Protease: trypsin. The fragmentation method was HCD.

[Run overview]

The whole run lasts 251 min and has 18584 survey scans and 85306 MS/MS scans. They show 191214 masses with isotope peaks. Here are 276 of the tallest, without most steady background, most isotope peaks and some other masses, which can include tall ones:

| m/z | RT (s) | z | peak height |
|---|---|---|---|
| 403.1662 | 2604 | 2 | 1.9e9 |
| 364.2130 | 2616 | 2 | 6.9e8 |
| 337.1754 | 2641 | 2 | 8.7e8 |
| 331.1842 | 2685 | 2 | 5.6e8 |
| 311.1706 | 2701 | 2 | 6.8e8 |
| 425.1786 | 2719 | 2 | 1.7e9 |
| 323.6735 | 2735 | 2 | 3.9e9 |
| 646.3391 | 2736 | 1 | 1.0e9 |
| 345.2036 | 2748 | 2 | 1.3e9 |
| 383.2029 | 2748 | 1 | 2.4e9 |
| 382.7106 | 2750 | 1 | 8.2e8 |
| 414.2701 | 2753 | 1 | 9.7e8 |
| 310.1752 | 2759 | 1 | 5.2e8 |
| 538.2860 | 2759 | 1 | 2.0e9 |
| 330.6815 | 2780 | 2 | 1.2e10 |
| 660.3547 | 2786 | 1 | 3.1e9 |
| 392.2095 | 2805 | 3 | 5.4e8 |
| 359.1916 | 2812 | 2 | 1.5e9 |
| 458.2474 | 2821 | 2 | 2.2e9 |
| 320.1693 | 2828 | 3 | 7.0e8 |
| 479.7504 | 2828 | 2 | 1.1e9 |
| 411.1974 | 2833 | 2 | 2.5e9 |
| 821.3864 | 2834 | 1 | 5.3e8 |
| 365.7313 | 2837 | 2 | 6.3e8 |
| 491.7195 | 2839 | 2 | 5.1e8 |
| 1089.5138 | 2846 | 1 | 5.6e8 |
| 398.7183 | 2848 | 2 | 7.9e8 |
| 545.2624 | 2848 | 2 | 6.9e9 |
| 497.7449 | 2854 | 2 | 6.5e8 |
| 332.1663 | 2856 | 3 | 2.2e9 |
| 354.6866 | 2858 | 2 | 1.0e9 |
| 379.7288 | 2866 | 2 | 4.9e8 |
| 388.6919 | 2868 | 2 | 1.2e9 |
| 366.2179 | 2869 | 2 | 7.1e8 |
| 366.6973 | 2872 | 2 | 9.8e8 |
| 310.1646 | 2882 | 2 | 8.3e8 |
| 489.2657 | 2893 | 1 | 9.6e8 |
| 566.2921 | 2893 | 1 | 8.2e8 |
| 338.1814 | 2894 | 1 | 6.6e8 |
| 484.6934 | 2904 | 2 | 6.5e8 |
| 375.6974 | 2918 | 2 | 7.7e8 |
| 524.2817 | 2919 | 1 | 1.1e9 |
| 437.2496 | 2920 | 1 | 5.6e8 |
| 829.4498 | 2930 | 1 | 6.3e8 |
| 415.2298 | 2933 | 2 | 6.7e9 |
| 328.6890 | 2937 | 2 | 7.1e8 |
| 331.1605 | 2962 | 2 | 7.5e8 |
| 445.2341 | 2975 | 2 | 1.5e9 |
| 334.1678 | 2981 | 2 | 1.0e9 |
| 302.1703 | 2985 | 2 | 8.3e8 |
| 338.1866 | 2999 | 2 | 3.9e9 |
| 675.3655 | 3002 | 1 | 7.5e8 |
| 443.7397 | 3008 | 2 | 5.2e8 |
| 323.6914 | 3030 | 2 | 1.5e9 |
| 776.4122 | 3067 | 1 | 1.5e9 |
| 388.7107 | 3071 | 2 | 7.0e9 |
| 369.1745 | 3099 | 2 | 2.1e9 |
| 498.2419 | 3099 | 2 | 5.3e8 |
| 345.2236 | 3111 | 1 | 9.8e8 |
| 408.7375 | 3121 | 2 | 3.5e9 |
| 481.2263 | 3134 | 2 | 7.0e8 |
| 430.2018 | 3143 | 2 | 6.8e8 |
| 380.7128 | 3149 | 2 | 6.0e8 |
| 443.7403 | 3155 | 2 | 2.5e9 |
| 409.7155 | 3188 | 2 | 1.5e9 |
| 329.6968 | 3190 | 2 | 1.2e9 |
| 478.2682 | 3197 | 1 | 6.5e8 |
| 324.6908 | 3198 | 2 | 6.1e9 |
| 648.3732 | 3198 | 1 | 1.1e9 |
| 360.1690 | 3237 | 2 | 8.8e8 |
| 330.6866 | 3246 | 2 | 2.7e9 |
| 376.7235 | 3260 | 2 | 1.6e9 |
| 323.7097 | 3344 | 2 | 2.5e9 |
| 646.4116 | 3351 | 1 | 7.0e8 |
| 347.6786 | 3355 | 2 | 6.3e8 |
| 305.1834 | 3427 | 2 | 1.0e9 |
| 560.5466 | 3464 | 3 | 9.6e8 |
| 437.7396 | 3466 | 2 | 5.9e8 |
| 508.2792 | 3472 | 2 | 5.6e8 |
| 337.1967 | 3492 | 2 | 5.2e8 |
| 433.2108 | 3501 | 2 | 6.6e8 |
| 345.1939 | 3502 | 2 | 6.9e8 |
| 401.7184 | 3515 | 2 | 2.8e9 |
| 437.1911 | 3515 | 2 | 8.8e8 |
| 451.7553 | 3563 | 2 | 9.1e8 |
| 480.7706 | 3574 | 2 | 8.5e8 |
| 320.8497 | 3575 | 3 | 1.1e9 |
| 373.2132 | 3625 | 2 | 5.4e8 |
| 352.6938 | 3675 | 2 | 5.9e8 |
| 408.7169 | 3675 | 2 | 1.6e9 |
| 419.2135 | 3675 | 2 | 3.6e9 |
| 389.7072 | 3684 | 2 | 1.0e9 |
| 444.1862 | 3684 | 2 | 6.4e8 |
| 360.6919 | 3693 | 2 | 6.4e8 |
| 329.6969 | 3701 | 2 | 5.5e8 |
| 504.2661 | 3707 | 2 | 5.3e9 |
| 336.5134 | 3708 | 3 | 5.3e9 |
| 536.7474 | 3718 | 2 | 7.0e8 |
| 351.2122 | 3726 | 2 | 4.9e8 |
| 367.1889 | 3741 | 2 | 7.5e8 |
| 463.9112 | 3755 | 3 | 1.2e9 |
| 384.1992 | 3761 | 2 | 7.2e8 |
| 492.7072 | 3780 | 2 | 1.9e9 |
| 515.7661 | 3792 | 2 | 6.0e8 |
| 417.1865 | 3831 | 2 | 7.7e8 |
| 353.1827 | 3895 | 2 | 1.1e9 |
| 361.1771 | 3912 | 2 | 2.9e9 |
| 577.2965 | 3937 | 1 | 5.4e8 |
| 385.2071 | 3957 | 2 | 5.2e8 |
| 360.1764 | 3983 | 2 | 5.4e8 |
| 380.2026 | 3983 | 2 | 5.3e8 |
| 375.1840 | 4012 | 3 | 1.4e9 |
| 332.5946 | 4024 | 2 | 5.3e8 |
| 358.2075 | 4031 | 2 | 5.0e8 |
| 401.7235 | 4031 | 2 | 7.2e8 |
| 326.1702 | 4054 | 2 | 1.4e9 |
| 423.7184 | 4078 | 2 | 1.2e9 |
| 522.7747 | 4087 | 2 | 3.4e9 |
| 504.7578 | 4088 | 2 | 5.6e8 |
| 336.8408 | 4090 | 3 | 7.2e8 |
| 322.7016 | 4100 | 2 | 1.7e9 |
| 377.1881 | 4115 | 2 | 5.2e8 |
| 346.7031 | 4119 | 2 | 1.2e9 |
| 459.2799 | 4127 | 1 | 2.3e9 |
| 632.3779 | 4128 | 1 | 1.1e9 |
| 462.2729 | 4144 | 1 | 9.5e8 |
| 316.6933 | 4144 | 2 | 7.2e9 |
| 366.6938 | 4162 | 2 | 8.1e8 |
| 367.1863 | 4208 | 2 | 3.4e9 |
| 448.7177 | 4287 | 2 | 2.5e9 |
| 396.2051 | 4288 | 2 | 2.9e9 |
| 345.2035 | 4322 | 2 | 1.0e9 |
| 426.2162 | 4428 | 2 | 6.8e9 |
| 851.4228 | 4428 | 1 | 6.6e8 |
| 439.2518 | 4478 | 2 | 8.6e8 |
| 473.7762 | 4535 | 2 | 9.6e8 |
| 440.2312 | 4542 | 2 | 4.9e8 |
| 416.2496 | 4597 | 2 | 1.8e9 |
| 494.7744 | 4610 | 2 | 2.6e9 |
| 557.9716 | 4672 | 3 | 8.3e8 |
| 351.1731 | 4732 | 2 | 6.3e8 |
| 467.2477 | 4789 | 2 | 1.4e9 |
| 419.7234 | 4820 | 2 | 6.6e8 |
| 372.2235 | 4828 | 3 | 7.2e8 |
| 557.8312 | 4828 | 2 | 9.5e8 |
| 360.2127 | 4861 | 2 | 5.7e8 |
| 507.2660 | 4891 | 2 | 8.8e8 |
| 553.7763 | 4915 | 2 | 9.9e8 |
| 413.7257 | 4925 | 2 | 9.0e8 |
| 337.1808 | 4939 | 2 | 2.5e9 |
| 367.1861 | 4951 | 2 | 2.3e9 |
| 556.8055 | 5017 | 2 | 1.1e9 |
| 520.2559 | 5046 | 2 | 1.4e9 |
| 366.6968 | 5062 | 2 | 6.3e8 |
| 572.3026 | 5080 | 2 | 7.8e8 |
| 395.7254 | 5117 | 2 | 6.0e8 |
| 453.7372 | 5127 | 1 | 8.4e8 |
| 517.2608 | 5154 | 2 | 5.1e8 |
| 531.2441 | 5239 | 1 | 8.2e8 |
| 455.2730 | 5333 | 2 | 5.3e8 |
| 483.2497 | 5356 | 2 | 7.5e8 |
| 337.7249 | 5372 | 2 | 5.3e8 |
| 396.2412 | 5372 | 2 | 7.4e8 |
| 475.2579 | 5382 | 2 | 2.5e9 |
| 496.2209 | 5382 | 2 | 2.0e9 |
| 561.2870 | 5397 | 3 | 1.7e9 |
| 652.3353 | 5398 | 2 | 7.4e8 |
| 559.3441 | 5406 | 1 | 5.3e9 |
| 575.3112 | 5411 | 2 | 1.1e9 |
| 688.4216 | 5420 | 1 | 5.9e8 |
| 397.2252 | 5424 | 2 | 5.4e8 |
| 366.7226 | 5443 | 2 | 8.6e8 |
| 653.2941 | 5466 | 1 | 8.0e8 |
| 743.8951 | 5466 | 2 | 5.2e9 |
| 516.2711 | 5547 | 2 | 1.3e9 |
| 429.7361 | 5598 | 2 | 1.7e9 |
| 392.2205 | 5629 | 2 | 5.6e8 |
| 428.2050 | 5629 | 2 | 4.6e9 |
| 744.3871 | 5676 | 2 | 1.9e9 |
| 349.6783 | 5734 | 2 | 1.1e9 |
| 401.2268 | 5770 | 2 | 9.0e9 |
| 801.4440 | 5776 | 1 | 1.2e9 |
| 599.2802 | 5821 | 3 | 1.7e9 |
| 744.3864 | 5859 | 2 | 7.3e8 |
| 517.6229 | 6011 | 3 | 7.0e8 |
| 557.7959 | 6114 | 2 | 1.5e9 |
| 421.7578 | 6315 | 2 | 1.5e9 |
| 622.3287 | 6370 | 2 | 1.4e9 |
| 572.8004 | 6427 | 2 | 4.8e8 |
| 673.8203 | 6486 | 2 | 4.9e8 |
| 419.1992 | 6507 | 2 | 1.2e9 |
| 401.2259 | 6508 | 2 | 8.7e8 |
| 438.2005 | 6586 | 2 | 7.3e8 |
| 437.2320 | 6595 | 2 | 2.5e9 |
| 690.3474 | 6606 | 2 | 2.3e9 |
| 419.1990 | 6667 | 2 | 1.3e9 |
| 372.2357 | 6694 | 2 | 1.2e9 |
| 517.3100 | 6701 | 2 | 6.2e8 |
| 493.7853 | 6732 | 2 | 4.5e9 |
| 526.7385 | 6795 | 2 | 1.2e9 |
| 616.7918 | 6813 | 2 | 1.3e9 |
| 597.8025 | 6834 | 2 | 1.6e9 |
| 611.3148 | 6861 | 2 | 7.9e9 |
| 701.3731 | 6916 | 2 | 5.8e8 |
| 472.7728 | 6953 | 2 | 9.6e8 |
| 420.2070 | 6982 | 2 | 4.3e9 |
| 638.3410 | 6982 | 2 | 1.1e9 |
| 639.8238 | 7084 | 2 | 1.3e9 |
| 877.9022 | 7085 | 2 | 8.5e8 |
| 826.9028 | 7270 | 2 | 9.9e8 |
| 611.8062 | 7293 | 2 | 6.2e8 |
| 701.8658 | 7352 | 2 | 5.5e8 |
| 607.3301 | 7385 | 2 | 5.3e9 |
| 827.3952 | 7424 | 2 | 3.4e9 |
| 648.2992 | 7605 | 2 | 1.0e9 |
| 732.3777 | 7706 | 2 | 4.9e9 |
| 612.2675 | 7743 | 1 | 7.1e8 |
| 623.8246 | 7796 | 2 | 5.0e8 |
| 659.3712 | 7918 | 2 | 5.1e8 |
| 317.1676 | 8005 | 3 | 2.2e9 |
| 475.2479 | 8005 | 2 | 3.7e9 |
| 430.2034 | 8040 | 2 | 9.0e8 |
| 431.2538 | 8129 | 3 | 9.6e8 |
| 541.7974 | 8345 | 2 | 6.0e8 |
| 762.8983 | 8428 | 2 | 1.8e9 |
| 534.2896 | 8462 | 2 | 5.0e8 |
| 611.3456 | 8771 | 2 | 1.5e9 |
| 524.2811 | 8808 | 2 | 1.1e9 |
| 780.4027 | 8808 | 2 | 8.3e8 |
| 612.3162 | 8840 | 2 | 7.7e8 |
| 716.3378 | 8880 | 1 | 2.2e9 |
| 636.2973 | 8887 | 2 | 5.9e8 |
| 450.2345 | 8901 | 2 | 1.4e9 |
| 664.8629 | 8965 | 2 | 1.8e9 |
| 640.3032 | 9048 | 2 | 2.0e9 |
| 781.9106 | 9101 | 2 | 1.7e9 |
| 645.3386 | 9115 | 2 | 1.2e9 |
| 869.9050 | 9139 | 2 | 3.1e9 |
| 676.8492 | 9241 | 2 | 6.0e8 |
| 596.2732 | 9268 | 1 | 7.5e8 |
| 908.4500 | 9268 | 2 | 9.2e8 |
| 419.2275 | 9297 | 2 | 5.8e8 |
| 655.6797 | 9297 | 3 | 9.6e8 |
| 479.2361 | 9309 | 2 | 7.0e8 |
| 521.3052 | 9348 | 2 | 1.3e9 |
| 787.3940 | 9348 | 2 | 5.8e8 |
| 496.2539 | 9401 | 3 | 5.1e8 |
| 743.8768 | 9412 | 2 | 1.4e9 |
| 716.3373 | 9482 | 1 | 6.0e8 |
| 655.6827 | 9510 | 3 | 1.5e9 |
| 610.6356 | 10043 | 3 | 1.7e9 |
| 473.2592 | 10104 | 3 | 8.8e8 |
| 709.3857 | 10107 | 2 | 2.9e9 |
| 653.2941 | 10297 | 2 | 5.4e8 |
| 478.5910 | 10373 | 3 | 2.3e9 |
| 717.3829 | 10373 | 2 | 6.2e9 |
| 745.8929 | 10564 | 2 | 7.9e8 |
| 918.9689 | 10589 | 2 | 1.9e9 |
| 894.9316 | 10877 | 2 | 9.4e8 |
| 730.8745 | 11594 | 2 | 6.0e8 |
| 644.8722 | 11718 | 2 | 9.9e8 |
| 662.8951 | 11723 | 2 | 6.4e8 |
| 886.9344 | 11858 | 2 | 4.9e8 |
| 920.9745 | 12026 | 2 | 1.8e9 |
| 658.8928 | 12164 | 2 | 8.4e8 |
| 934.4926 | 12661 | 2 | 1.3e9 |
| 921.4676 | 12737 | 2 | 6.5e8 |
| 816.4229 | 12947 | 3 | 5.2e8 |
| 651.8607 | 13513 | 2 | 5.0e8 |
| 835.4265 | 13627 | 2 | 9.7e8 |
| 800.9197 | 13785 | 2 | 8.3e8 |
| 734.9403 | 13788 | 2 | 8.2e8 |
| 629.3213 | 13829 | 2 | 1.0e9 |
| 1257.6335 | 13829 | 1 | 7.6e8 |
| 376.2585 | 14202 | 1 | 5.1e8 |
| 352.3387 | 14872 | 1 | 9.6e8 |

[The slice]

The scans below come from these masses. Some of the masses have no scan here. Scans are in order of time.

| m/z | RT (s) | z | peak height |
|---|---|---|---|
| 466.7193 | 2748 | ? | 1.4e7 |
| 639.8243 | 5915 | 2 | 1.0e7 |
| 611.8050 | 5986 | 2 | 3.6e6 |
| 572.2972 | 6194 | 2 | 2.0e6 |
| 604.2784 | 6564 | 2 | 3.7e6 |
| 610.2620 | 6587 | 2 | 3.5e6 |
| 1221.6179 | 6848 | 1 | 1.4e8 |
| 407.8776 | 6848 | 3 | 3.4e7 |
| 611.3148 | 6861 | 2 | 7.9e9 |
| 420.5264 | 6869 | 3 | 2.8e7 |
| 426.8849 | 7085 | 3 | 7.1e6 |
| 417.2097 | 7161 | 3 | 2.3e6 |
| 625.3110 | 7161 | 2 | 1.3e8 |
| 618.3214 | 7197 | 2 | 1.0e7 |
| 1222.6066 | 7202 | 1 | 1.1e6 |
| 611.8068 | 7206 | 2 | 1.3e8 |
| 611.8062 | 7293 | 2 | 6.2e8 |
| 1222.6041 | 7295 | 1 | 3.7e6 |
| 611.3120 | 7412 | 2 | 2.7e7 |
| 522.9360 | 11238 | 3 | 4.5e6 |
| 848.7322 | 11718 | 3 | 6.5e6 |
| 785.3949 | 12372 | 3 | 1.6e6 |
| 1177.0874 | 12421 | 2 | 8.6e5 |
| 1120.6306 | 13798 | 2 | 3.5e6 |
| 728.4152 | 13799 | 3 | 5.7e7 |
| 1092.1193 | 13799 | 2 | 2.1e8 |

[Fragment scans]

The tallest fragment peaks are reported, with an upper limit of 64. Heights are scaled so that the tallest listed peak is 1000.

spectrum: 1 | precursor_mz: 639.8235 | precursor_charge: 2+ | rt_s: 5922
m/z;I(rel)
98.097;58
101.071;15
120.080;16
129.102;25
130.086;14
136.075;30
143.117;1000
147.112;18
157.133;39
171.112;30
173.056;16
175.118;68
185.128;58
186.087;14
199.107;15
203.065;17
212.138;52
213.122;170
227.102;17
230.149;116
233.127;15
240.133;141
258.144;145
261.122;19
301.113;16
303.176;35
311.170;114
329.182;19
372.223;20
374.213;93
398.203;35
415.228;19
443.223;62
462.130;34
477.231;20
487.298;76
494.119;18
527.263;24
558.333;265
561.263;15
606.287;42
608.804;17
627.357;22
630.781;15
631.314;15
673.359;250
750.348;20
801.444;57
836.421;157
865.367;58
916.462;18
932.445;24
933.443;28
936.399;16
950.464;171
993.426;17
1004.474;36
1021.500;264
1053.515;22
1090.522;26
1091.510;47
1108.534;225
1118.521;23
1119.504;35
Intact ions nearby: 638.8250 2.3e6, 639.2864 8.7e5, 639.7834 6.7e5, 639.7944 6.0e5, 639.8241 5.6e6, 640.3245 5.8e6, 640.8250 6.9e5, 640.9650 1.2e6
Assignment: (cam)-LSANYDAIAQR
Posterior probability: 85%
Labelled peaks:
175.118  y1
303.176  y2
374.213  y3
487.298  y4
558.333  y5
673.359  y6
836.421  y7
950.464  y8
1021.500  y9
1108.534  y10
171.112  b1
258.144  b2
329.182  b3
443.223  b4
606.287  b5
933.443  y8-NH3
1004.474  y9-NH3
1090.522  y10-H2O
1091.510  y10-NH3
240.133  b2-H2O
311.170  b3-H2O
143.117  a1
230.149  a2
415.228  a4
631.314  prec-NH3++
157.133  internal AI-CO
185.128  internal AI
186.087  internal AN
101.071  immonium Q
136.075  immonium Y

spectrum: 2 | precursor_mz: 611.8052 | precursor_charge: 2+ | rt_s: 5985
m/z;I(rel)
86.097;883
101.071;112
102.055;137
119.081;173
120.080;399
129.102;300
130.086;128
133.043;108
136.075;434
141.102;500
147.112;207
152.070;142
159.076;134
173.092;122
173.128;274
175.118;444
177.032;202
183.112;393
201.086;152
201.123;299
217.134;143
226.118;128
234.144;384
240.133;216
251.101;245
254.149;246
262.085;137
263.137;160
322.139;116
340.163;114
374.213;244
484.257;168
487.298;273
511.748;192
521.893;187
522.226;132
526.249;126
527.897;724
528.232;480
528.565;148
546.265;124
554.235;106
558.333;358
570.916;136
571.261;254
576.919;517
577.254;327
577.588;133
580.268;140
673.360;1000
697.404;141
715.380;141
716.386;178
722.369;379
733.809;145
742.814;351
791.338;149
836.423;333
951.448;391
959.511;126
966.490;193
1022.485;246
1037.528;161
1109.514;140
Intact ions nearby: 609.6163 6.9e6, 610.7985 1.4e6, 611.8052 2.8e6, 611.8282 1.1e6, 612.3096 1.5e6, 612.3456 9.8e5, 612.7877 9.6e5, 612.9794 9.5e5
Against scan 1, this peptide measures about 56.04 Da lighter. Recurring here: that scan's y1, y3, y4, y5, y6 and y7.
Assignment: LSAN(deam)YDAIAQR
Posterior probability: 99%
Labelled peaks:
175.118  y1
374.213  y3
487.298  y4
558.333  y5
673.360  y6
836.423  y7
951.448  y8
1022.485  y9
511.748  y9++
1109.514  y10
201.123  b2
183.112  b2-H2O
254.149  b3-H2O
173.128  a2
86.097  immonium L/I
101.071  immonium Q
136.075  immonium Y

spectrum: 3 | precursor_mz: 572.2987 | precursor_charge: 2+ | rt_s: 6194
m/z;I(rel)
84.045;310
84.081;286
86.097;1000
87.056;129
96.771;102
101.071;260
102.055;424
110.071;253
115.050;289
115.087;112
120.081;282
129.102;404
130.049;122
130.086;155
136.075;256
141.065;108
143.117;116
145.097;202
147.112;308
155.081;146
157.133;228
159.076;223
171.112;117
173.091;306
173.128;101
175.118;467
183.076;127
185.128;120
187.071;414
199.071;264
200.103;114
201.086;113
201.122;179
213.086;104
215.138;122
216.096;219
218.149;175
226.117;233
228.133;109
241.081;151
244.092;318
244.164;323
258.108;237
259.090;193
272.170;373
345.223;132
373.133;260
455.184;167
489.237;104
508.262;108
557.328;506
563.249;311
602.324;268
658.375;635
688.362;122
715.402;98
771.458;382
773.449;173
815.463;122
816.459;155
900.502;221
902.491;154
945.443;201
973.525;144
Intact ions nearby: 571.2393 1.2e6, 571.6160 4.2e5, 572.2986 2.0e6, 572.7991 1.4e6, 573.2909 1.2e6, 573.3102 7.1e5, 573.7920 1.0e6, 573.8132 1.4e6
Assignment: GGEEITPEIAK
Posterior probability: 99%
Labelled peaks:
147.112  y1
218.149  y2
557.328  y5
658.375  y6
771.458  y7
900.502  y8
115.050  b2
244.092  b3
373.133  b4
129.102  y1-H2O
130.086  y1-NH3
201.122  y2-NH3
87.056  a2
216.096  a3
84.045  immonium E-H2O
84.081  immonium K-NH3
86.097  immonium L/I
102.055  immonium E

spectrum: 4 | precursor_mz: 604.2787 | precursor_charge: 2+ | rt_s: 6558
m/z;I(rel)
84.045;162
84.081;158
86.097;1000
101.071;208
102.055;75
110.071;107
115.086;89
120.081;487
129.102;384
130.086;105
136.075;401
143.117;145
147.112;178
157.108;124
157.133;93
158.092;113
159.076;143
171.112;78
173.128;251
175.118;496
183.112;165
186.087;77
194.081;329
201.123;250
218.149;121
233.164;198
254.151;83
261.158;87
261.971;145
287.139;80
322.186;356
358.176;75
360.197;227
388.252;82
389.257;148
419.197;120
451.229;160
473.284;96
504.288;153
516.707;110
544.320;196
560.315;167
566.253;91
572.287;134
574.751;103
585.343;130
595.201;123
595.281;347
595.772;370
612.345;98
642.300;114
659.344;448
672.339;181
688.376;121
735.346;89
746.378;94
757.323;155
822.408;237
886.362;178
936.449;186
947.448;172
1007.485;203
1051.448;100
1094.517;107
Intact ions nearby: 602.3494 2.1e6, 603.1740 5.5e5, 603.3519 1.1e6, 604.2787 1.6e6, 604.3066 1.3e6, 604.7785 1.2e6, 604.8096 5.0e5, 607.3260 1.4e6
Assignment: RPWSDDEFR
Posterior probability: 99%
Labelled peaks:
175.118  y1
322.186  y2
451.229  y3
566.253  y4
1051.448  y8
642.300  b5
757.323  b6
886.362  b7
157.108  y1-H2O
158.092  y1-NH3
595.772  prec-NH3++
84.045  immonium E-H2O
102.055  immonium E
120.081  immonium F

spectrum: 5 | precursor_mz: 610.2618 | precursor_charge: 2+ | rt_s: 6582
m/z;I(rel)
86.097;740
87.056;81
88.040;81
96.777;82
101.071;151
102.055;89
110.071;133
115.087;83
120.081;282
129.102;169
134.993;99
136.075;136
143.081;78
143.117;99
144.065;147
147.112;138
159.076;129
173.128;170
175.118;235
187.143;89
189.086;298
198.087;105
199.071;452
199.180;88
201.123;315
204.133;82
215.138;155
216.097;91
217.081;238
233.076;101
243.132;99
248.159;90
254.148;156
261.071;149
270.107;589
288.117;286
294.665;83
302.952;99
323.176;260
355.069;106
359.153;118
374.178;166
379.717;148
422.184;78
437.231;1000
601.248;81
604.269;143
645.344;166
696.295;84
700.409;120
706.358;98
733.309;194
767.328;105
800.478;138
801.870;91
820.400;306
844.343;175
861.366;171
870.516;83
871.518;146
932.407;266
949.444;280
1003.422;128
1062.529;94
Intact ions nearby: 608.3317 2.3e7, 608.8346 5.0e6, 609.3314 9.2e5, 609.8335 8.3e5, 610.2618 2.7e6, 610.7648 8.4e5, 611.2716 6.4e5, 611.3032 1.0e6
Assignment: DTAAQETEHAF
Posterior probability: 99%
Labelled peaks:
374.178  y3
604.269  y5
733.309  y6
861.366  y7
932.407  y8
217.081  b2
288.117  b3
359.153  b4
844.343  y7-NH3
422.184  y7-H2O++
199.071  b2-H2O
270.107  b3-H2O
88.040  a1
189.086  a2
601.248  prec-H2O++
101.071  immonium Q
102.055  immonium E
110.071  immonium H
120.081  immonium F

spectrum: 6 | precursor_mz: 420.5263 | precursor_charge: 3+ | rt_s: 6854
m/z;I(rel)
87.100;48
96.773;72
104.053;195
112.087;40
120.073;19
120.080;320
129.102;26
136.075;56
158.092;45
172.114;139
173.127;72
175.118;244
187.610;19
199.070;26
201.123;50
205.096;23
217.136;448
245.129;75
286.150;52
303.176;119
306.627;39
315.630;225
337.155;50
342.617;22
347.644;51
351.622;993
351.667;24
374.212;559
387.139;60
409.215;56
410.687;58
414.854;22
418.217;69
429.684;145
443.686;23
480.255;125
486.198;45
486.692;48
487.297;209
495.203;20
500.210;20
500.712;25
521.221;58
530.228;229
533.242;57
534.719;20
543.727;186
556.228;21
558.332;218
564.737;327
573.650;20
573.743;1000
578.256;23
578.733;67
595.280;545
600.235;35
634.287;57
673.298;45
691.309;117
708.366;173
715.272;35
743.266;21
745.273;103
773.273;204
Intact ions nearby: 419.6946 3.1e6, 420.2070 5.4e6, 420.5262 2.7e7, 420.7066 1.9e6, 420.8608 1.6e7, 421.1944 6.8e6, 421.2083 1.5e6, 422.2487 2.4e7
Against scan 1, this peptide measures about 19.08 Da lighter. The peaks in common include that scan's y1, y2, y3, y4 and y5.
Assignment: LSANYDAIAQR plus a calcium ion in place of two protons (+37.947 Da), site not determined
Posterior probability: 90%
Labelled peaks:
175.118  y1
303.176  y2
374.212  y3
187.610  y3++
487.297  y4
558.332  y5
530.228  y9++
573.743  y10++
201.123  b2
773.273  b7
158.092  y1-NH3
286.150  y2-NH3
347.644  y6-NH3++
486.198  y8-NH3++
521.221  y9-H2O++
564.737  y10-H2O++
173.127  a2
745.273  a7
414.854  prec-NH3+++
112.087  immonium R-NH3
136.075  immonium Y

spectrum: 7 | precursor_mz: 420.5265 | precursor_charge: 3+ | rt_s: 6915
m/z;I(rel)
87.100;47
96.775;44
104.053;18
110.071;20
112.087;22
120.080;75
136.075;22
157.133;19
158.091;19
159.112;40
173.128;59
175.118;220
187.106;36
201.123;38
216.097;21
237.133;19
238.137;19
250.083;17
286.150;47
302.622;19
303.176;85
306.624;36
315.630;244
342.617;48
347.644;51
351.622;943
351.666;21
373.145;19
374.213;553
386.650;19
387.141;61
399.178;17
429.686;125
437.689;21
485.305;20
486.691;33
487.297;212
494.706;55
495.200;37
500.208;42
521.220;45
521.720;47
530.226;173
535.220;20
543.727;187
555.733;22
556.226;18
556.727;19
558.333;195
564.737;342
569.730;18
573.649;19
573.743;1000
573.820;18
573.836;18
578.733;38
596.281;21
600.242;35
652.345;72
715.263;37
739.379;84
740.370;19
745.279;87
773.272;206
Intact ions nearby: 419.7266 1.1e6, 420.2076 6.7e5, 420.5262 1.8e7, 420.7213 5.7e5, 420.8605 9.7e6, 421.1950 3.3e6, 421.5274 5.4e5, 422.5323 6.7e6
Same precursor as scan 6. The peaks in common include that scan's b7, y1, y2, y3, y4, y5, y9++ and y10++.
Assignment: LSANYDAIAQR, carrying a calcium ion in place of two protons (+37.947 Da) at an undetermined site
Posterior probability: 90%
Labelled peaks:
175.118  y1
303.176  y2
374.213  y3
487.297  y4
558.333  y5
437.689  y7++
494.706  y8++
530.226  y9++
573.743  y10++
201.123  b2
773.272  b7
158.091  y1-NH3
286.150  y2-NH3
347.644  y6-NH3++
521.220  y9-H2O++
521.720  y9-NH3++
564.737  y10-H2O++
173.128  a2
745.279  a7
112.087  immonium R-NH3
136.075  immonium Y

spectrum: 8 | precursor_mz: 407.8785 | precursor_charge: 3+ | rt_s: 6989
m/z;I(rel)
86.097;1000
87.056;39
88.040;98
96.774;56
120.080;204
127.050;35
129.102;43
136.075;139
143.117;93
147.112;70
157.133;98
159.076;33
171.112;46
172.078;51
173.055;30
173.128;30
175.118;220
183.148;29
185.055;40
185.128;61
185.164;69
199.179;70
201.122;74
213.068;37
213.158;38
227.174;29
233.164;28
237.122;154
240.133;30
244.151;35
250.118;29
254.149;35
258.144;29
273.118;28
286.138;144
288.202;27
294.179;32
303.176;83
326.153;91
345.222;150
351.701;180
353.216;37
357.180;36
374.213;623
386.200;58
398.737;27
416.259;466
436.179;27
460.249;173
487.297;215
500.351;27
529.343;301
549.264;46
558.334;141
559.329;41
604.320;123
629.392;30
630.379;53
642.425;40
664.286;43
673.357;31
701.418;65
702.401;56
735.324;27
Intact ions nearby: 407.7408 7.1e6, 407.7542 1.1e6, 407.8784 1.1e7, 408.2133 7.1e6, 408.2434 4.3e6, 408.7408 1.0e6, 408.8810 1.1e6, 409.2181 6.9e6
Compared with scan 1, the neutral mass is about 57.02 Da lighter. Recurring here: that scan's y1, y2, y3, y4, y5 and y6. Shifted by that mass: that scan's b2 to 201.122, b4 to 386.200, b5 to 549.264.
Assignment: LSANYDAIAQR
Posterior probability: 99%
Labelled peaks:
175.118  y1
303.176  y2
374.213  y3
487.297  y4
244.151  y4++
558.334  y5
673.357  y6
201.122  b2
386.200  b4
549.264  b5
664.286  b6
735.324  b7
254.149  b3-H2O
173.128  a2
157.133  internal AI-CO
159.076  internal SA
185.128  internal AI
273.118  internal SAN
436.179  internal SANY
86.097  immonium L/I
87.056  immonium N
88.040  immonium D
136.075  immonium Y

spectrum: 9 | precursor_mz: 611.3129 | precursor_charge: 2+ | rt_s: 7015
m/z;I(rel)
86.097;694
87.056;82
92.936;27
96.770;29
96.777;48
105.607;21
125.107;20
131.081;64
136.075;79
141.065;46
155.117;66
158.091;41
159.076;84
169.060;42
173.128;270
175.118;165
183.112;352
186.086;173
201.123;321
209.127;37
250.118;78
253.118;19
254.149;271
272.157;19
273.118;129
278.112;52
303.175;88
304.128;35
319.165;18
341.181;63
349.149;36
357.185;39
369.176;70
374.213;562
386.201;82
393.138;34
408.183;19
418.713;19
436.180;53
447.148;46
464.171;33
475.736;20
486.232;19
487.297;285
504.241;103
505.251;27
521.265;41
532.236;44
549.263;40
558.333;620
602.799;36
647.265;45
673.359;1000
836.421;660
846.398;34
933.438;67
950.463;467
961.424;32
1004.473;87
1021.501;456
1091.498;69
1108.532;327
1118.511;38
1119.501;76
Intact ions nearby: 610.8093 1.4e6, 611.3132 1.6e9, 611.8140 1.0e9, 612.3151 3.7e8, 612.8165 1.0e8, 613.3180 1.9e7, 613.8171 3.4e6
Same neutral mass as scan 8, at another charge and at about the same time. The peaks in common include scan 8's b4, b5, y1, y2, y3, y4, y5 and y6.
Assignment: LSANYDAIAQR
Posterior probability: 99%
Labelled peaks:
175.118  y1
303.175  y2
374.213  y3
487.297  y4
558.333  y5
673.359  y6
836.421  y7
418.713  y7++
950.463  y8
475.736  y8++
1021.501  y9
1108.532  y10
201.123  b2
272.157  b3
386.201  b4
549.263  b5
158.091  y1-NH3
357.185  y3-NH3
933.438  y8-NH3
1004.473  y9-NH3
1091.498  y10-NH3
183.112  b2-H2O
254.149  b3-H2O
369.176  b4-NH3
532.236  b5-NH3
647.265  b6-NH3
173.128  a2
521.265  a5
602.799  prec-NH3++
131.081  internal SA-CO
141.065  internal SA-H2O
159.076  internal SA
186.086  internal AN
250.118  internal NY-CO
273.118  internal SAN
278.112  internal NY
349.149  internal ANY
393.138  internal NYD
436.180  internal SANY
86.097  immonium L/I
87.056  immonium N
136.075  immonium Y

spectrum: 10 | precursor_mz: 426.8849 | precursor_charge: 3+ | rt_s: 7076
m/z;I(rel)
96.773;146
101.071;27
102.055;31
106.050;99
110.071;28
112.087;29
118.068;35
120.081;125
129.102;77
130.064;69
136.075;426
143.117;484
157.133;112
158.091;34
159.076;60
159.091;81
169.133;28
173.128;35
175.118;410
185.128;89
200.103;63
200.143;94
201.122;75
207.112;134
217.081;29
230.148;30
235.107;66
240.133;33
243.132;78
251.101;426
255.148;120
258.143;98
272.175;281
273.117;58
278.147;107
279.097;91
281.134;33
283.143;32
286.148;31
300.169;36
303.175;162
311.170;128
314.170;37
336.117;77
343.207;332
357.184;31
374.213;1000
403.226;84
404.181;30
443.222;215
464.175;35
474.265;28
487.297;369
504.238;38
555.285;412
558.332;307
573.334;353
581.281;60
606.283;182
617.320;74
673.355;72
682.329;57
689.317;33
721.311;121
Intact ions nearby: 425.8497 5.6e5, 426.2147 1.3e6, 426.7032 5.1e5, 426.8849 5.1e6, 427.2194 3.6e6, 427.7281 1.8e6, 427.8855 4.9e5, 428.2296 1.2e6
Same neutral mass as scan 1, in a different charge state, but 19 min later. The peaks in common include scan 1's b4, b5, y1, y2, y3, y4, y5 and y6.
Assignment: (cam)-LSANYDAIAQR
Posterior probability: 75%
Labelled peaks:
175.118  y1
303.175  y2
374.213  y3
487.297  y4
558.332  y5
673.355  y6
258.143  b2
443.222  b4
606.283  b5
721.311  b6
158.091  y1-NH3
286.148  y2-NH3
357.184  y3-NH3
240.133  b2-H2O
311.170  b3-H2O
143.117  a1
230.148  a2
157.133  internal AI-CO
159.076  internal SA
185.128  internal AI
200.103  internal AQ
251.101  internal YD-CO
273.117  internal SAN
279.097  internal YD
464.175  internal ANYD
101.071  immonium Q
112.087  immonium R-NH3
136.075  immonium Y

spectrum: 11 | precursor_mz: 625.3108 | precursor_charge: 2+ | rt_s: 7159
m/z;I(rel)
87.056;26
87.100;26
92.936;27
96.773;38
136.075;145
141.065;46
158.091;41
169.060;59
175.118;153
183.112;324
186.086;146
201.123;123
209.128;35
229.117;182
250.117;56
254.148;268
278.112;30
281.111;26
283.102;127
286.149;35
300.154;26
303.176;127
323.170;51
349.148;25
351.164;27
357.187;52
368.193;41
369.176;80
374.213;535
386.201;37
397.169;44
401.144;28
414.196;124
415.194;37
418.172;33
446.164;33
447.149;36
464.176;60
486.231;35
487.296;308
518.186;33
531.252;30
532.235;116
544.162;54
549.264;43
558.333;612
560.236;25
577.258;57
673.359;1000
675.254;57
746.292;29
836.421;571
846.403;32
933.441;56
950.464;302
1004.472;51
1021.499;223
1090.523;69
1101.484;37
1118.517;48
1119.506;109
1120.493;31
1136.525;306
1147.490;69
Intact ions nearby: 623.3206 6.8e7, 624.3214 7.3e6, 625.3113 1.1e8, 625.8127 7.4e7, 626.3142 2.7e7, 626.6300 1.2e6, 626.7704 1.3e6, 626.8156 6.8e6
Compared with scan 8, the neutral mass is about 27.99 Da heavier. Shared peaks include scan 8's y1, y2, y3, y4, y5 and y6. Shifted by that mass: scan 8's b2 to 229.117, b4 to 414.196, b5 to 577.258.
Assignment: LS(fo)ANYDAIAQR
Posterior probability: 90%
Labelled peaks:
175.118  y1
303.176  y2
374.213  y3
487.296  y4
558.333  y5
673.359  y6
836.421  y7
950.464  y8
1021.499  y9
1136.525  y10
229.117  b2
300.154  b3
414.196  b4
577.258  b5
158.091  y1-NH3
286.149  y2-NH3
357.187  y3-NH3
933.441  y8-NH3
1004.472  y9-NH3
1118.517  y10-H2O
1119.506  y10-NH3
397.169  b4-NH3
560.236  b5-NH3
675.254  b6-NH3
746.292  b7-NH3
201.123  a2
386.201  a4
549.264  a5
186.086  internal AN
250.117  internal NY-CO
278.112  internal NY
349.148  internal ANY
464.176  internal S(fo)ANY
87.056  immonium N
136.075  immonium Y

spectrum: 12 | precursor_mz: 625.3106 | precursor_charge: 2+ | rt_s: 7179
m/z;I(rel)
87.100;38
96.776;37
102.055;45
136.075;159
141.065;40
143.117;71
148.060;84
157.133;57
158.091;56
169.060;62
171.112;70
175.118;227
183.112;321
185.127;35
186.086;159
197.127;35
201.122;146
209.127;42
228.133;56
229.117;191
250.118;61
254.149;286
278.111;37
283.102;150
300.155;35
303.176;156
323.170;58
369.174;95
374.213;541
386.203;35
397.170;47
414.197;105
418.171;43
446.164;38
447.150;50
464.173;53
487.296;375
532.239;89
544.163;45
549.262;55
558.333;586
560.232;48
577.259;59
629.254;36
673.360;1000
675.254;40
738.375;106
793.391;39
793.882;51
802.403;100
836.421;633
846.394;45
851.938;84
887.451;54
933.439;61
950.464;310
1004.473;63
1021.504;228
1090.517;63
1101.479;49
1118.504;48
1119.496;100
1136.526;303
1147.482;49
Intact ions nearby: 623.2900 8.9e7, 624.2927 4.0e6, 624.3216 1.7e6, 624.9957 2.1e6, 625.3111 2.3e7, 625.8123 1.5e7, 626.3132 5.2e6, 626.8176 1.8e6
Same precursor as scan 11 and at about the same time. Recurring here: scan 11's y3, y4, y5, y6, y7, y8, y9 and y10.
Assignment: LS(fo)ANYDAIAQR
Posterior probability: 90%
Labelled peaks:
175.118  y1
303.176  y2
374.213  y3
487.296  y4
558.333  y5
673.360  y6
836.421  y7
950.464  y8
1021.504  y9
1136.526  y10
229.117  b2
300.155  b3
414.197  b4
577.259  b5
158.091  y1-NH3
933.439  y8-NH3
1004.473  y9-NH3
1119.496  y10-NH3
397.170  b4-NH3
560.232  b5-NH3
675.254  b6-NH3
201.122  a2
386.203  a4
549.262  a5
157.133  internal AI-CO
185.127  internal AI
186.086  internal AN
250.118  internal NY-CO
278.111  internal NY
464.173  internal S(fo)ANY
136.075  immonium Y

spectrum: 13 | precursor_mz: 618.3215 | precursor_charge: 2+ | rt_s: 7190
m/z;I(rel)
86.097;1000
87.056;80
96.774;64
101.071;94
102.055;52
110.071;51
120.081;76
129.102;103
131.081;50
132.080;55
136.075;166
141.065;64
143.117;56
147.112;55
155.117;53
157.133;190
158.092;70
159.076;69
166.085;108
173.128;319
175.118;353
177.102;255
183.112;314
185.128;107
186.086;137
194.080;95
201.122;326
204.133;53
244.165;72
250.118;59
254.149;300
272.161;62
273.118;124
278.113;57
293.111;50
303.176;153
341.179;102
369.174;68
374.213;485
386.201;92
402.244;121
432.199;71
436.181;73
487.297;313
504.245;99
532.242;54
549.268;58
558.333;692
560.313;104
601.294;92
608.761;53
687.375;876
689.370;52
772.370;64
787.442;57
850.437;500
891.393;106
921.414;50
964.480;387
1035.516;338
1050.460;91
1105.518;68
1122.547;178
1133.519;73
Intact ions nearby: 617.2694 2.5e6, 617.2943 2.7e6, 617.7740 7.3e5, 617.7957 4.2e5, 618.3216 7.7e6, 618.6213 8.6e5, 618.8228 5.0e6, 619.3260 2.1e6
Assignment: none found

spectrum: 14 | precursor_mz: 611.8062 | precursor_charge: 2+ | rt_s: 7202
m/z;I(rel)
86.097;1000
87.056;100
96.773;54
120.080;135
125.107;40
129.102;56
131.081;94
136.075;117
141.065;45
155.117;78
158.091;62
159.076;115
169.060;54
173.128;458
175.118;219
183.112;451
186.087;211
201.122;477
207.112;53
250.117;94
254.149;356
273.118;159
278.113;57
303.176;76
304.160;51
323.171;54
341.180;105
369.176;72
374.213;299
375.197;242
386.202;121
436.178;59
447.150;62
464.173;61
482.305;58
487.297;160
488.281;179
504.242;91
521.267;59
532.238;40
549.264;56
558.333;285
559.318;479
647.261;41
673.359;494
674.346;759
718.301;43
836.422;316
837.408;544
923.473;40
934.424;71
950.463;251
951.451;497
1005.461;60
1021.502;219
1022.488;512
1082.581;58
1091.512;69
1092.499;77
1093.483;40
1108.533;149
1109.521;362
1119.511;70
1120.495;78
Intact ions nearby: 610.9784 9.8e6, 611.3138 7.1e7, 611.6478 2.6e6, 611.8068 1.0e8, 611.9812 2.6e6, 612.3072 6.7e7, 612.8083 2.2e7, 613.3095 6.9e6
Same precursor as scan 2, but 20 min later. A modification may sit on another residue here, which would move the fragments between the two sites. Recurring here: that scan's b2, y1, y8, y9 and y10.
Assignment: LSANYDAIAQ(deam)R
Posterior probability: 90%
Labelled peaks:
175.118  y1
304.160  y2
375.197  y3
488.281  y4
559.318  y5
674.346  y6
837.408  y7
951.451  y8
1022.488  y9
1109.521  y10
201.122  b2
386.202  b4
549.264  b5
158.091  y1-NH3
934.424  y8-NH3
1005.461  y9-NH3
1091.512  y10-H2O
1092.499  y10-NH3
183.112  b2-H2O
254.149  b3-H2O
369.176  b4-NH3
532.238  b5-NH3
647.261  b6-NH3
718.301  b7-NH3
173.128  a2
521.267  a5
131.081  internal SA-CO
141.065  internal SA-H2O
159.076  internal SA
186.087  internal AN
250.117  internal NY-CO
273.118  internal SAN
278.113  internal NY
436.178  internal SANY
464.173  internal ANYD
86.097  immonium L/I
87.056  immonium N
136.075  immonium Y

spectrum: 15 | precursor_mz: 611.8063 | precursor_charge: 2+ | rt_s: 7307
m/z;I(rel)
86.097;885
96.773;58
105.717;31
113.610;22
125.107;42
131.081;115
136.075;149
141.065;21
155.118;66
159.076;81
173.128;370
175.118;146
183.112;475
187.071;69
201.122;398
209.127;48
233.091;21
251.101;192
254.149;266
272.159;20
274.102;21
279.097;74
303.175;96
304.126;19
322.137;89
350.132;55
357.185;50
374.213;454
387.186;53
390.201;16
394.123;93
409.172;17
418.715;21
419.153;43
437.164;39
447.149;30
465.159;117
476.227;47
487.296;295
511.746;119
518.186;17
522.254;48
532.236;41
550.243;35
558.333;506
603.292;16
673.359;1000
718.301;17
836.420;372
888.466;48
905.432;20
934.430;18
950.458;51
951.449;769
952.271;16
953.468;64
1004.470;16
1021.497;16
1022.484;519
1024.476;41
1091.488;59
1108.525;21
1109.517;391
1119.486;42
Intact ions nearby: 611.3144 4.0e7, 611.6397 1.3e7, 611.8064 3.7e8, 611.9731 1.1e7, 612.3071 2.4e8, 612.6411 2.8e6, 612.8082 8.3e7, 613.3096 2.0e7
Same precursor as scan 14, but 2 min later. A modification may sit on another residue here, which would move the fragments between the two sites. Shared peaks include that scan's b2, y1, y8, y9 and y10.
Assignment: LSAN(deam)YDAIAQR
Posterior probability: 99%
Labelled peaks:
175.118  y1
303.175  y2
374.213  y3
487.296  y4
558.333  y5
673.359  y6
836.420  y7
418.715  y7++
951.449  y8
476.227  y8++
1022.484  y9
511.746  y9++
1109.517  y10
201.122  b2
272.159  b3
387.186  b4
550.243  b5
357.185  y3-NH3
934.430  y8-NH3
1004.470  y9-H2O
183.112  b2-H2O
254.149  b3-H2O
532.236  b5-H2O
718.301  b7-H2O
173.128  a2
522.254  a5
603.292  prec-NH3++
131.081  internal SA-CO
141.065  internal SA-H2O
159.076  internal SA
187.071  internal AN(deam)
251.101  internal N(deam)Y-CO
274.102  internal SAN(deam)
279.097  internal N(deam)Y
350.132  internal AN(deam)Y
394.123  internal N(deam)YD
437.164  internal SAN(deam)Y
465.159  internal AN(deam)YD
86.097  immonium L/I
136.075  immonium Y

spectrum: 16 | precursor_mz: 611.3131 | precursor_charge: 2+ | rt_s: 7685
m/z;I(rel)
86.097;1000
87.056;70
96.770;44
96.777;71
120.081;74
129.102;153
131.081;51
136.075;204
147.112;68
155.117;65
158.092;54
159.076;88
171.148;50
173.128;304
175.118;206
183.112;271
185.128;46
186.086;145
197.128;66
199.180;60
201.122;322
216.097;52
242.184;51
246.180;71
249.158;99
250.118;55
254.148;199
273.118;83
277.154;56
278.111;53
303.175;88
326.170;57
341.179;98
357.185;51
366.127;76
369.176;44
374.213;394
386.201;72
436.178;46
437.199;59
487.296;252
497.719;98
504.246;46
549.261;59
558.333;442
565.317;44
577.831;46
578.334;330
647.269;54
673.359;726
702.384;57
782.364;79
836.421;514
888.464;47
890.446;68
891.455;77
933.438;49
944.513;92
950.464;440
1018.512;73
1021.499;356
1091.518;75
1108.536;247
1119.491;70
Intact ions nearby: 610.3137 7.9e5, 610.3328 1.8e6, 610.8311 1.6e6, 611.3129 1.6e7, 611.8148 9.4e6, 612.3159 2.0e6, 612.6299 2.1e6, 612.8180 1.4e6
Same precursor as scan 9, but 11 min later. The peaks in common include that scan's y3, y4, y5, y6, y7, y8, y9 and y10.
Assignment: LSANYDAIAQR
Posterior probability: 99%
Labelled peaks:
175.118  y1
303.175  y2
374.213  y3
487.296  y4
558.333  y5
673.359  y6
836.421  y7
950.464  y8
1021.499  y9
1108.536  y10
201.122  b2
386.201  b4
549.261  b5
158.092  y1-NH3
357.185  y3-NH3
933.438  y8-NH3
183.112  b2-H2O
254.148  b3-H2O
369.176  b4-NH3
647.269  b6-NH3
173.128  a2
131.081  internal SA-CO
159.076  internal SA
185.128  internal AI
186.086  internal AN
250.118  internal NY-CO
273.118  internal SAN
278.111  internal NY
436.178  internal SANY
86.097  immonium L/I
87.056  immonium N
136.075  immonium Y

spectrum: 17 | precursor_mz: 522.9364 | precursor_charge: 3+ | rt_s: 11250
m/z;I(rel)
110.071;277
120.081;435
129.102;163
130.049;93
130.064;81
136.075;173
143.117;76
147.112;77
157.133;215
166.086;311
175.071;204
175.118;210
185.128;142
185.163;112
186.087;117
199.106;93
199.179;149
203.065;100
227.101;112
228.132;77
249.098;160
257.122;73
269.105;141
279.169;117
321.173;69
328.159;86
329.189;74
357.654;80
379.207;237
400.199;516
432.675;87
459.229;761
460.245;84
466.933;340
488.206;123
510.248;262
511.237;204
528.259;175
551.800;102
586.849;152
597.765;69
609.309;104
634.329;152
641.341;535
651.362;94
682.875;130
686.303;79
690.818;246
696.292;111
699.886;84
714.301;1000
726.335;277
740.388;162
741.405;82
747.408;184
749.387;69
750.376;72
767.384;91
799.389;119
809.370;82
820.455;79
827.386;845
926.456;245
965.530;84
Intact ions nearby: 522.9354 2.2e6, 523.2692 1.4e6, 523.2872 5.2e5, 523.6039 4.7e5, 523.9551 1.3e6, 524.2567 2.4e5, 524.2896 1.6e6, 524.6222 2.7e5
Assignment: DSERPEIVLQHML
Posterior probability: 99%
Labelled peaks:
400.199  y3
528.259  y4
641.341  y5
321.173  y5++
682.875  y11++
203.065  b2
488.206  b4
714.301  b6
357.654  b6++
827.386  b7
926.456  b8
510.248  y4-H2O
511.237  y4-NH3
696.292  b6-H2O
809.370  b7-H2O
175.071  a2
686.303  a6
799.389  a7
379.207  internal LQH
110.071  immonium H

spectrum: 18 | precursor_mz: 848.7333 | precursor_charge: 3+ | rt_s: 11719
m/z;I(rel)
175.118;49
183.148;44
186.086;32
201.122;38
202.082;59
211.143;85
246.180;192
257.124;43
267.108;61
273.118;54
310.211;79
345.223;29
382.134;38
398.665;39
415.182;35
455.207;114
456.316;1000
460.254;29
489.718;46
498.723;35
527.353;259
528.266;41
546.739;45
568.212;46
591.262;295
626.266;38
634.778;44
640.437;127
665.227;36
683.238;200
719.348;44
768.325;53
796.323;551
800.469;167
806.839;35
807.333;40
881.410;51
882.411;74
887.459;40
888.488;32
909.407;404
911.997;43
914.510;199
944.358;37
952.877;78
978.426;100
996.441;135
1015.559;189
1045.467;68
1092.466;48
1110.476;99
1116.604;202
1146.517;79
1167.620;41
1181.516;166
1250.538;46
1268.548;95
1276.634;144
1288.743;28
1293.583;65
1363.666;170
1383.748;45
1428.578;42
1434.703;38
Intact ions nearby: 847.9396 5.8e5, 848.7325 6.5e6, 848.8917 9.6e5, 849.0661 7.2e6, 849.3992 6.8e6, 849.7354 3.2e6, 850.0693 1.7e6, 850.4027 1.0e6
Assignment: HEDWN(deam)ILSNASC(cam)TTNC(cam)LAPIVK
Posterior probability: 99%
Labelled peaks:
246.180  y2
456.316  y4
527.353  y5
640.437  y6
800.469  y7
914.510  y8
1015.559  y9
1116.604  y10
1276.634  y11
1363.666  y12
1434.703  y13
267.108  b2
382.134  b3
568.212  b4
683.238  b5
796.323  b6
398.665  b6++
909.407  b7
455.207  b7++
996.441  b8
498.723  b8++
1110.476  b9
1181.516  b10
591.262  b10++
1268.548  b11
634.778  b11++
1428.578  b12
952.877  b16++
665.227  b5-H2O
978.426  b8-H2O
489.718  b8-H2O++
1092.466  b9-H2O
546.739  b9-H2O++
1250.538  b11-H2O
626.266  b11-NH3++
806.839  b14-H2O++
807.333  b14-NH3++
944.358  b16-NH3++
768.325  a6
881.410  a7
183.148  internal PI-CO
186.086  internal NA
201.122  internal LS
202.082  internal SN
211.143  internal PI
273.118  internal SNA
310.211  internal PIV

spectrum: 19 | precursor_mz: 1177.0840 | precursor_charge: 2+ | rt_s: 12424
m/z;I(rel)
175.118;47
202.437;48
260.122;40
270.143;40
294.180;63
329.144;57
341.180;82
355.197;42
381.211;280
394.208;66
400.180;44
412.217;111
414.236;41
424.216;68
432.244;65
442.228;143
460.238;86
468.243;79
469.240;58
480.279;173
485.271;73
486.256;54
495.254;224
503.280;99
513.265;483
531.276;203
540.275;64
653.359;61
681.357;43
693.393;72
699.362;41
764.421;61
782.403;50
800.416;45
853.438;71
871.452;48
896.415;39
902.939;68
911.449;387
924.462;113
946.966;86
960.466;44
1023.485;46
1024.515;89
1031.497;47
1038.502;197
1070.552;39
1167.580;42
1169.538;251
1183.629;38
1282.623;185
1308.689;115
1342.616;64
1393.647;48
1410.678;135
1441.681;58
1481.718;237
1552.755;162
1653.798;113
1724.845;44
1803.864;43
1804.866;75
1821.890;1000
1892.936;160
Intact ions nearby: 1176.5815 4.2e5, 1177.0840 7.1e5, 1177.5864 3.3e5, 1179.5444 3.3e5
Assignment: TGTSLAPATAAQLMNC(cam)ANVVSFK as its M+1 isotope
Posterior probability: 99%
Labelled peaks:
294.180  y2
381.211  y3
480.279  y4
693.393  y6
764.421  y7
924.462  y8
1038.502  y9
1169.538  y10
1282.623  y11
1410.678  y12
1481.718  y13
1552.755  y14
1653.798  y15
1724.845  y16
1821.890  y17
911.449  y17++
1892.936  y18
946.966  y18++
260.122  b3
460.238  b5
531.276  b6
699.362  b8
800.416  b9
871.452  b10
1070.552  b12
1183.629  b13
1393.647  y12-NH3
1803.864  y17-H2O
1804.866  y17-NH3
902.939  y17-NH3++
329.144  b4-H2O
442.228  b5-H2O
513.265  b6-H2O
681.357  b8-H2O
782.403  b9-H2O
853.438  b10-H2O
432.244  a5
503.280  a6
1167.580  prec-H2O++
270.143  internal PAT
341.180  internal APAT
412.217  internal PATAA
540.275  internal PATAAQ

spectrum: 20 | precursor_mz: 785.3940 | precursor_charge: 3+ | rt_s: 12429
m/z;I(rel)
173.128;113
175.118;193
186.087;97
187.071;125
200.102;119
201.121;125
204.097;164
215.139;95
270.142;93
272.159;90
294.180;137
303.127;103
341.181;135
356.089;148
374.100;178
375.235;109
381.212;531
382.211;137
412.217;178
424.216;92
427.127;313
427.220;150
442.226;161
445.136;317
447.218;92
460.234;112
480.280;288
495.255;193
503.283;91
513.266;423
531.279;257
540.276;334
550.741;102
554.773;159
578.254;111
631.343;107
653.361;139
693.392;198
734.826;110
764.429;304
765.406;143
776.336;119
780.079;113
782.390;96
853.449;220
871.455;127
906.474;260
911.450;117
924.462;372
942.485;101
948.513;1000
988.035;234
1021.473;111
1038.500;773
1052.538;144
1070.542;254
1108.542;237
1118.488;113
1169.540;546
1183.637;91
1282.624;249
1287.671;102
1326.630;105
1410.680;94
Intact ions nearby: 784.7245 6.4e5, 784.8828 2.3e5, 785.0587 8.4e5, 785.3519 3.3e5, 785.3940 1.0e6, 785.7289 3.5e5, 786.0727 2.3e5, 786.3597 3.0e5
Assignment: TGTSLAPATAAQLMNC(cam)ANVVSFK as its M+2 isotope
Posterior probability: 99%
Labelled peaks:
294.180  y2
381.212  y3
480.280  y4
693.392  y6
764.429  y7
924.462  y8
1038.500  y9
1169.540  y10
1282.624  y11
1410.680  y12
911.450  y17++
460.234  b5
531.279  b6
871.455  b10
942.485  b11
1070.542  b12
1183.637  b13
1021.473  y9-NH3
442.226  b5-H2O
513.266  b6-H2O
1052.538  b12-H2O
503.283  a6
173.128  internal SL-CO
186.087  internal AN
200.102  internal AQ
201.121  internal SL
270.142  internal PAT
272.159  internal SLA
341.181  internal APAT
412.217  internal PATAA
540.276  internal PATAAQ

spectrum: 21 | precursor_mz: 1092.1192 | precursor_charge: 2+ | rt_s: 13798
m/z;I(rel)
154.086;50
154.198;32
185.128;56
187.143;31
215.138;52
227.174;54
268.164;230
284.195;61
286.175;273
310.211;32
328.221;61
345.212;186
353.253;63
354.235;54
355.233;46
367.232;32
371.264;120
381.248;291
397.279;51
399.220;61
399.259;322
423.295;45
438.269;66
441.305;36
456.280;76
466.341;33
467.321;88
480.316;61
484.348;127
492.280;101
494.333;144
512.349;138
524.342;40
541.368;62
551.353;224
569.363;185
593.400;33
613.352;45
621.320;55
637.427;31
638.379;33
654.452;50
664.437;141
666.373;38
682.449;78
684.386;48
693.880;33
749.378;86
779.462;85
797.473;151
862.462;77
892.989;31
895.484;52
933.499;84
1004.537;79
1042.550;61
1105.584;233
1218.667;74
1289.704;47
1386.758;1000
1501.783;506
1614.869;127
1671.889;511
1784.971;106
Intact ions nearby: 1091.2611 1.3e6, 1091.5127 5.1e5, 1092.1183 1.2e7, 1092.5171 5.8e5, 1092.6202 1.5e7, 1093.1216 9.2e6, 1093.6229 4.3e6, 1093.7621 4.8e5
Assignment: LATLLGLDPAITAALQEFPTK
Posterior probability: 99%
Labelled peaks:
345.212  y3
492.280  y4
621.320  y5
749.378  y6
862.462  y7
933.499  y8
1004.537  y9
1105.584  y10
1218.667  y11
1289.704  y12
1386.758  y13
693.880  y13++
1501.783  y14
1614.869  y15
1671.889  y16
1784.971  y17
892.989  y17++
185.128  b2
286.175  b3
399.259  b4
569.363  b6
682.449  b7
797.473  b8
268.164  b3-H2O
381.248  b4-H2O
494.333  b5-H2O
551.353  b6-H2O
664.437  b7-H2O
779.462  b8-H2O
371.264  a4
541.368  a6
654.452  a7
187.143  internal TL-CO
215.138  internal TL
227.174  internal LL
284.195  internal LLG
310.211  internal TLL-H2O
328.221  internal TLL
397.279  internal LLGL
399.220  internal LGLD

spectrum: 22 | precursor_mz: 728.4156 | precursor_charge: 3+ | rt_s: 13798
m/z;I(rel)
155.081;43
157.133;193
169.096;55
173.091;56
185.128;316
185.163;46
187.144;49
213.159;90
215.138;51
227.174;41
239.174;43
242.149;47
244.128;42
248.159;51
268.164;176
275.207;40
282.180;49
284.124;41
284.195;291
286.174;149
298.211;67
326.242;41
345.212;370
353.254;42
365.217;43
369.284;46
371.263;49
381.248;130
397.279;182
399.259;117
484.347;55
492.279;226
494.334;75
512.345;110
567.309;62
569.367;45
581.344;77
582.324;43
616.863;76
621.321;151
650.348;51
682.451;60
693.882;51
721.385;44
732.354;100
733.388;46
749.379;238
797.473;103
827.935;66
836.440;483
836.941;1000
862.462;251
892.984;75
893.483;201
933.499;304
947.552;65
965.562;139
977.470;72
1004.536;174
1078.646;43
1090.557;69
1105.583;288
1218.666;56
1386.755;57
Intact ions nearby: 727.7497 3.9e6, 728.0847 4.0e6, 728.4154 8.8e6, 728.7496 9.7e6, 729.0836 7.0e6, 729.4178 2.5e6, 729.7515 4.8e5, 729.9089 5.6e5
The same neutral mass as scan 21, at another charge and at about the same time. The peaks in common include scan 21's y7, y8, y9, y10, y11, y13, y13++ and y17++.
Assignment: LATLLGLDPAITAALQEFPTK
Posterior probability: 99%
Labelled peaks:
248.159  y2
345.212  y3
492.279  y4
621.321  y5
749.379  y6
862.462  y7
933.499  y8
1004.536  y9
1105.583  y10
1218.666  y11
1386.755  y13
693.882  y13++
836.440  y16++
892.984  y17++
185.128  b2
286.174  b3
399.259  b4
512.345  b5
569.367  b6
682.451  b7
797.473  b8
965.562  b10
1078.646  b11
732.354  y6-NH3
827.935  y16-NH3++
268.164  b3-H2O
381.248  b4-H2O
494.334  b5-H2O
947.552  b10-H2O
157.133  a2
371.263  a4
484.347  a5
155.081  internal AT-H2O
169.096  internal PA
173.091  internal AT
187.144  internal TL-CO
215.138  internal TL
227.174  internal LL
242.149  internal LQ
244.128  internal TAA
282.180  internal PAI
284.124  internal DPA
284.195  internal LLG
397.279  internal LLGL

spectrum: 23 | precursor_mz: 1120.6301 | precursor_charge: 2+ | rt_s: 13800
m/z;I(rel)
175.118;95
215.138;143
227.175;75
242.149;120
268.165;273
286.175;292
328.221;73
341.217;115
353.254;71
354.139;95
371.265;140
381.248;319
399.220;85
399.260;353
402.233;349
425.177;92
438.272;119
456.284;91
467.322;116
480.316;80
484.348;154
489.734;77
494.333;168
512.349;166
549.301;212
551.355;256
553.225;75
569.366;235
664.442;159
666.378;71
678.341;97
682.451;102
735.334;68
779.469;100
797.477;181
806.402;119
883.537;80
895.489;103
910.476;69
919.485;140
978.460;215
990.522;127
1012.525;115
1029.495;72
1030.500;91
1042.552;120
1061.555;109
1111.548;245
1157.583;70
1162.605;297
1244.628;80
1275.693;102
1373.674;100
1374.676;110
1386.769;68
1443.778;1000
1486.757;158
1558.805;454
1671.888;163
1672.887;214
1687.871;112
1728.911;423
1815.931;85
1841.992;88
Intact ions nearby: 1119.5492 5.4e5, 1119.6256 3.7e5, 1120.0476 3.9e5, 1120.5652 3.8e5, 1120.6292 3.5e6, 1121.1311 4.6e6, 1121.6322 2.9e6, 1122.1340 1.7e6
Assignment: unassigned

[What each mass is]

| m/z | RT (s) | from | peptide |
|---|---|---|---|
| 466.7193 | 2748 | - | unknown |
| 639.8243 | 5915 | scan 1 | (cam)-LSANYDAIAQR |
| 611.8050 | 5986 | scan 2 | LSAN(deam)YDAIAQR |
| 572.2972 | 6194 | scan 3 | GGEEITPEIAK |
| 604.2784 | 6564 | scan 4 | RPWSDDEFR |
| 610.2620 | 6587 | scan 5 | DTAAQETEHAF |
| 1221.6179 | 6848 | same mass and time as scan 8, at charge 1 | LSANYDAIAQR |
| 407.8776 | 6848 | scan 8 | LSANYDAIAQR |
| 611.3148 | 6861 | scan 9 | LSANYDAIAQR |
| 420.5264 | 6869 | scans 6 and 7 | LSANYDAIAQR with a calcium ion in place of two protons (+37.947 Da) (unlocalised) |
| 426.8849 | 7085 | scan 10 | (cam)-LSANYDAIAQR (uncertain) |
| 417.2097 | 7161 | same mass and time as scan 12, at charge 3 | LS(fo)ANYDAIAQR |
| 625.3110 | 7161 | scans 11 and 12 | LS(fo)ANYDAIAQR |
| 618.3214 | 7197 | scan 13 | unknown |
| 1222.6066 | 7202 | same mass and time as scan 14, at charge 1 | LSANYDAIAQ(deam)R |
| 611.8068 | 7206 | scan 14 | LSANYDAIAQ(deam)R |
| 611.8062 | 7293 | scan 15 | LSAN(deam)YDAIAQR |
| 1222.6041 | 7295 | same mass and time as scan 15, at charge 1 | LSAN(deam)YDAIAQR |
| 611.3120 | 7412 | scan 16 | LSANYDAIAQR |
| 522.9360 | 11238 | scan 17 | DSERPEIVLQHML |
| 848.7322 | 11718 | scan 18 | HEDWN(deam)ILSNASC(cam)TTNC(cam)LAPIVK |
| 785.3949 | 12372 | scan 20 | TGTSLAPATAAQLMNC(cam)ANVVSFK as its M+2 isotope |
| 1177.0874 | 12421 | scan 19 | TGTSLAPATAAQLMNC(cam)ANVVSFK as its M+1 isotope |
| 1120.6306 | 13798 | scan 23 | unknown |
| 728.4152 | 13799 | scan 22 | LATLLGLDPAITAALQEFPTK |
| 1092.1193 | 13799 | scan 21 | LATLLGLDPAITAALQEFPTK |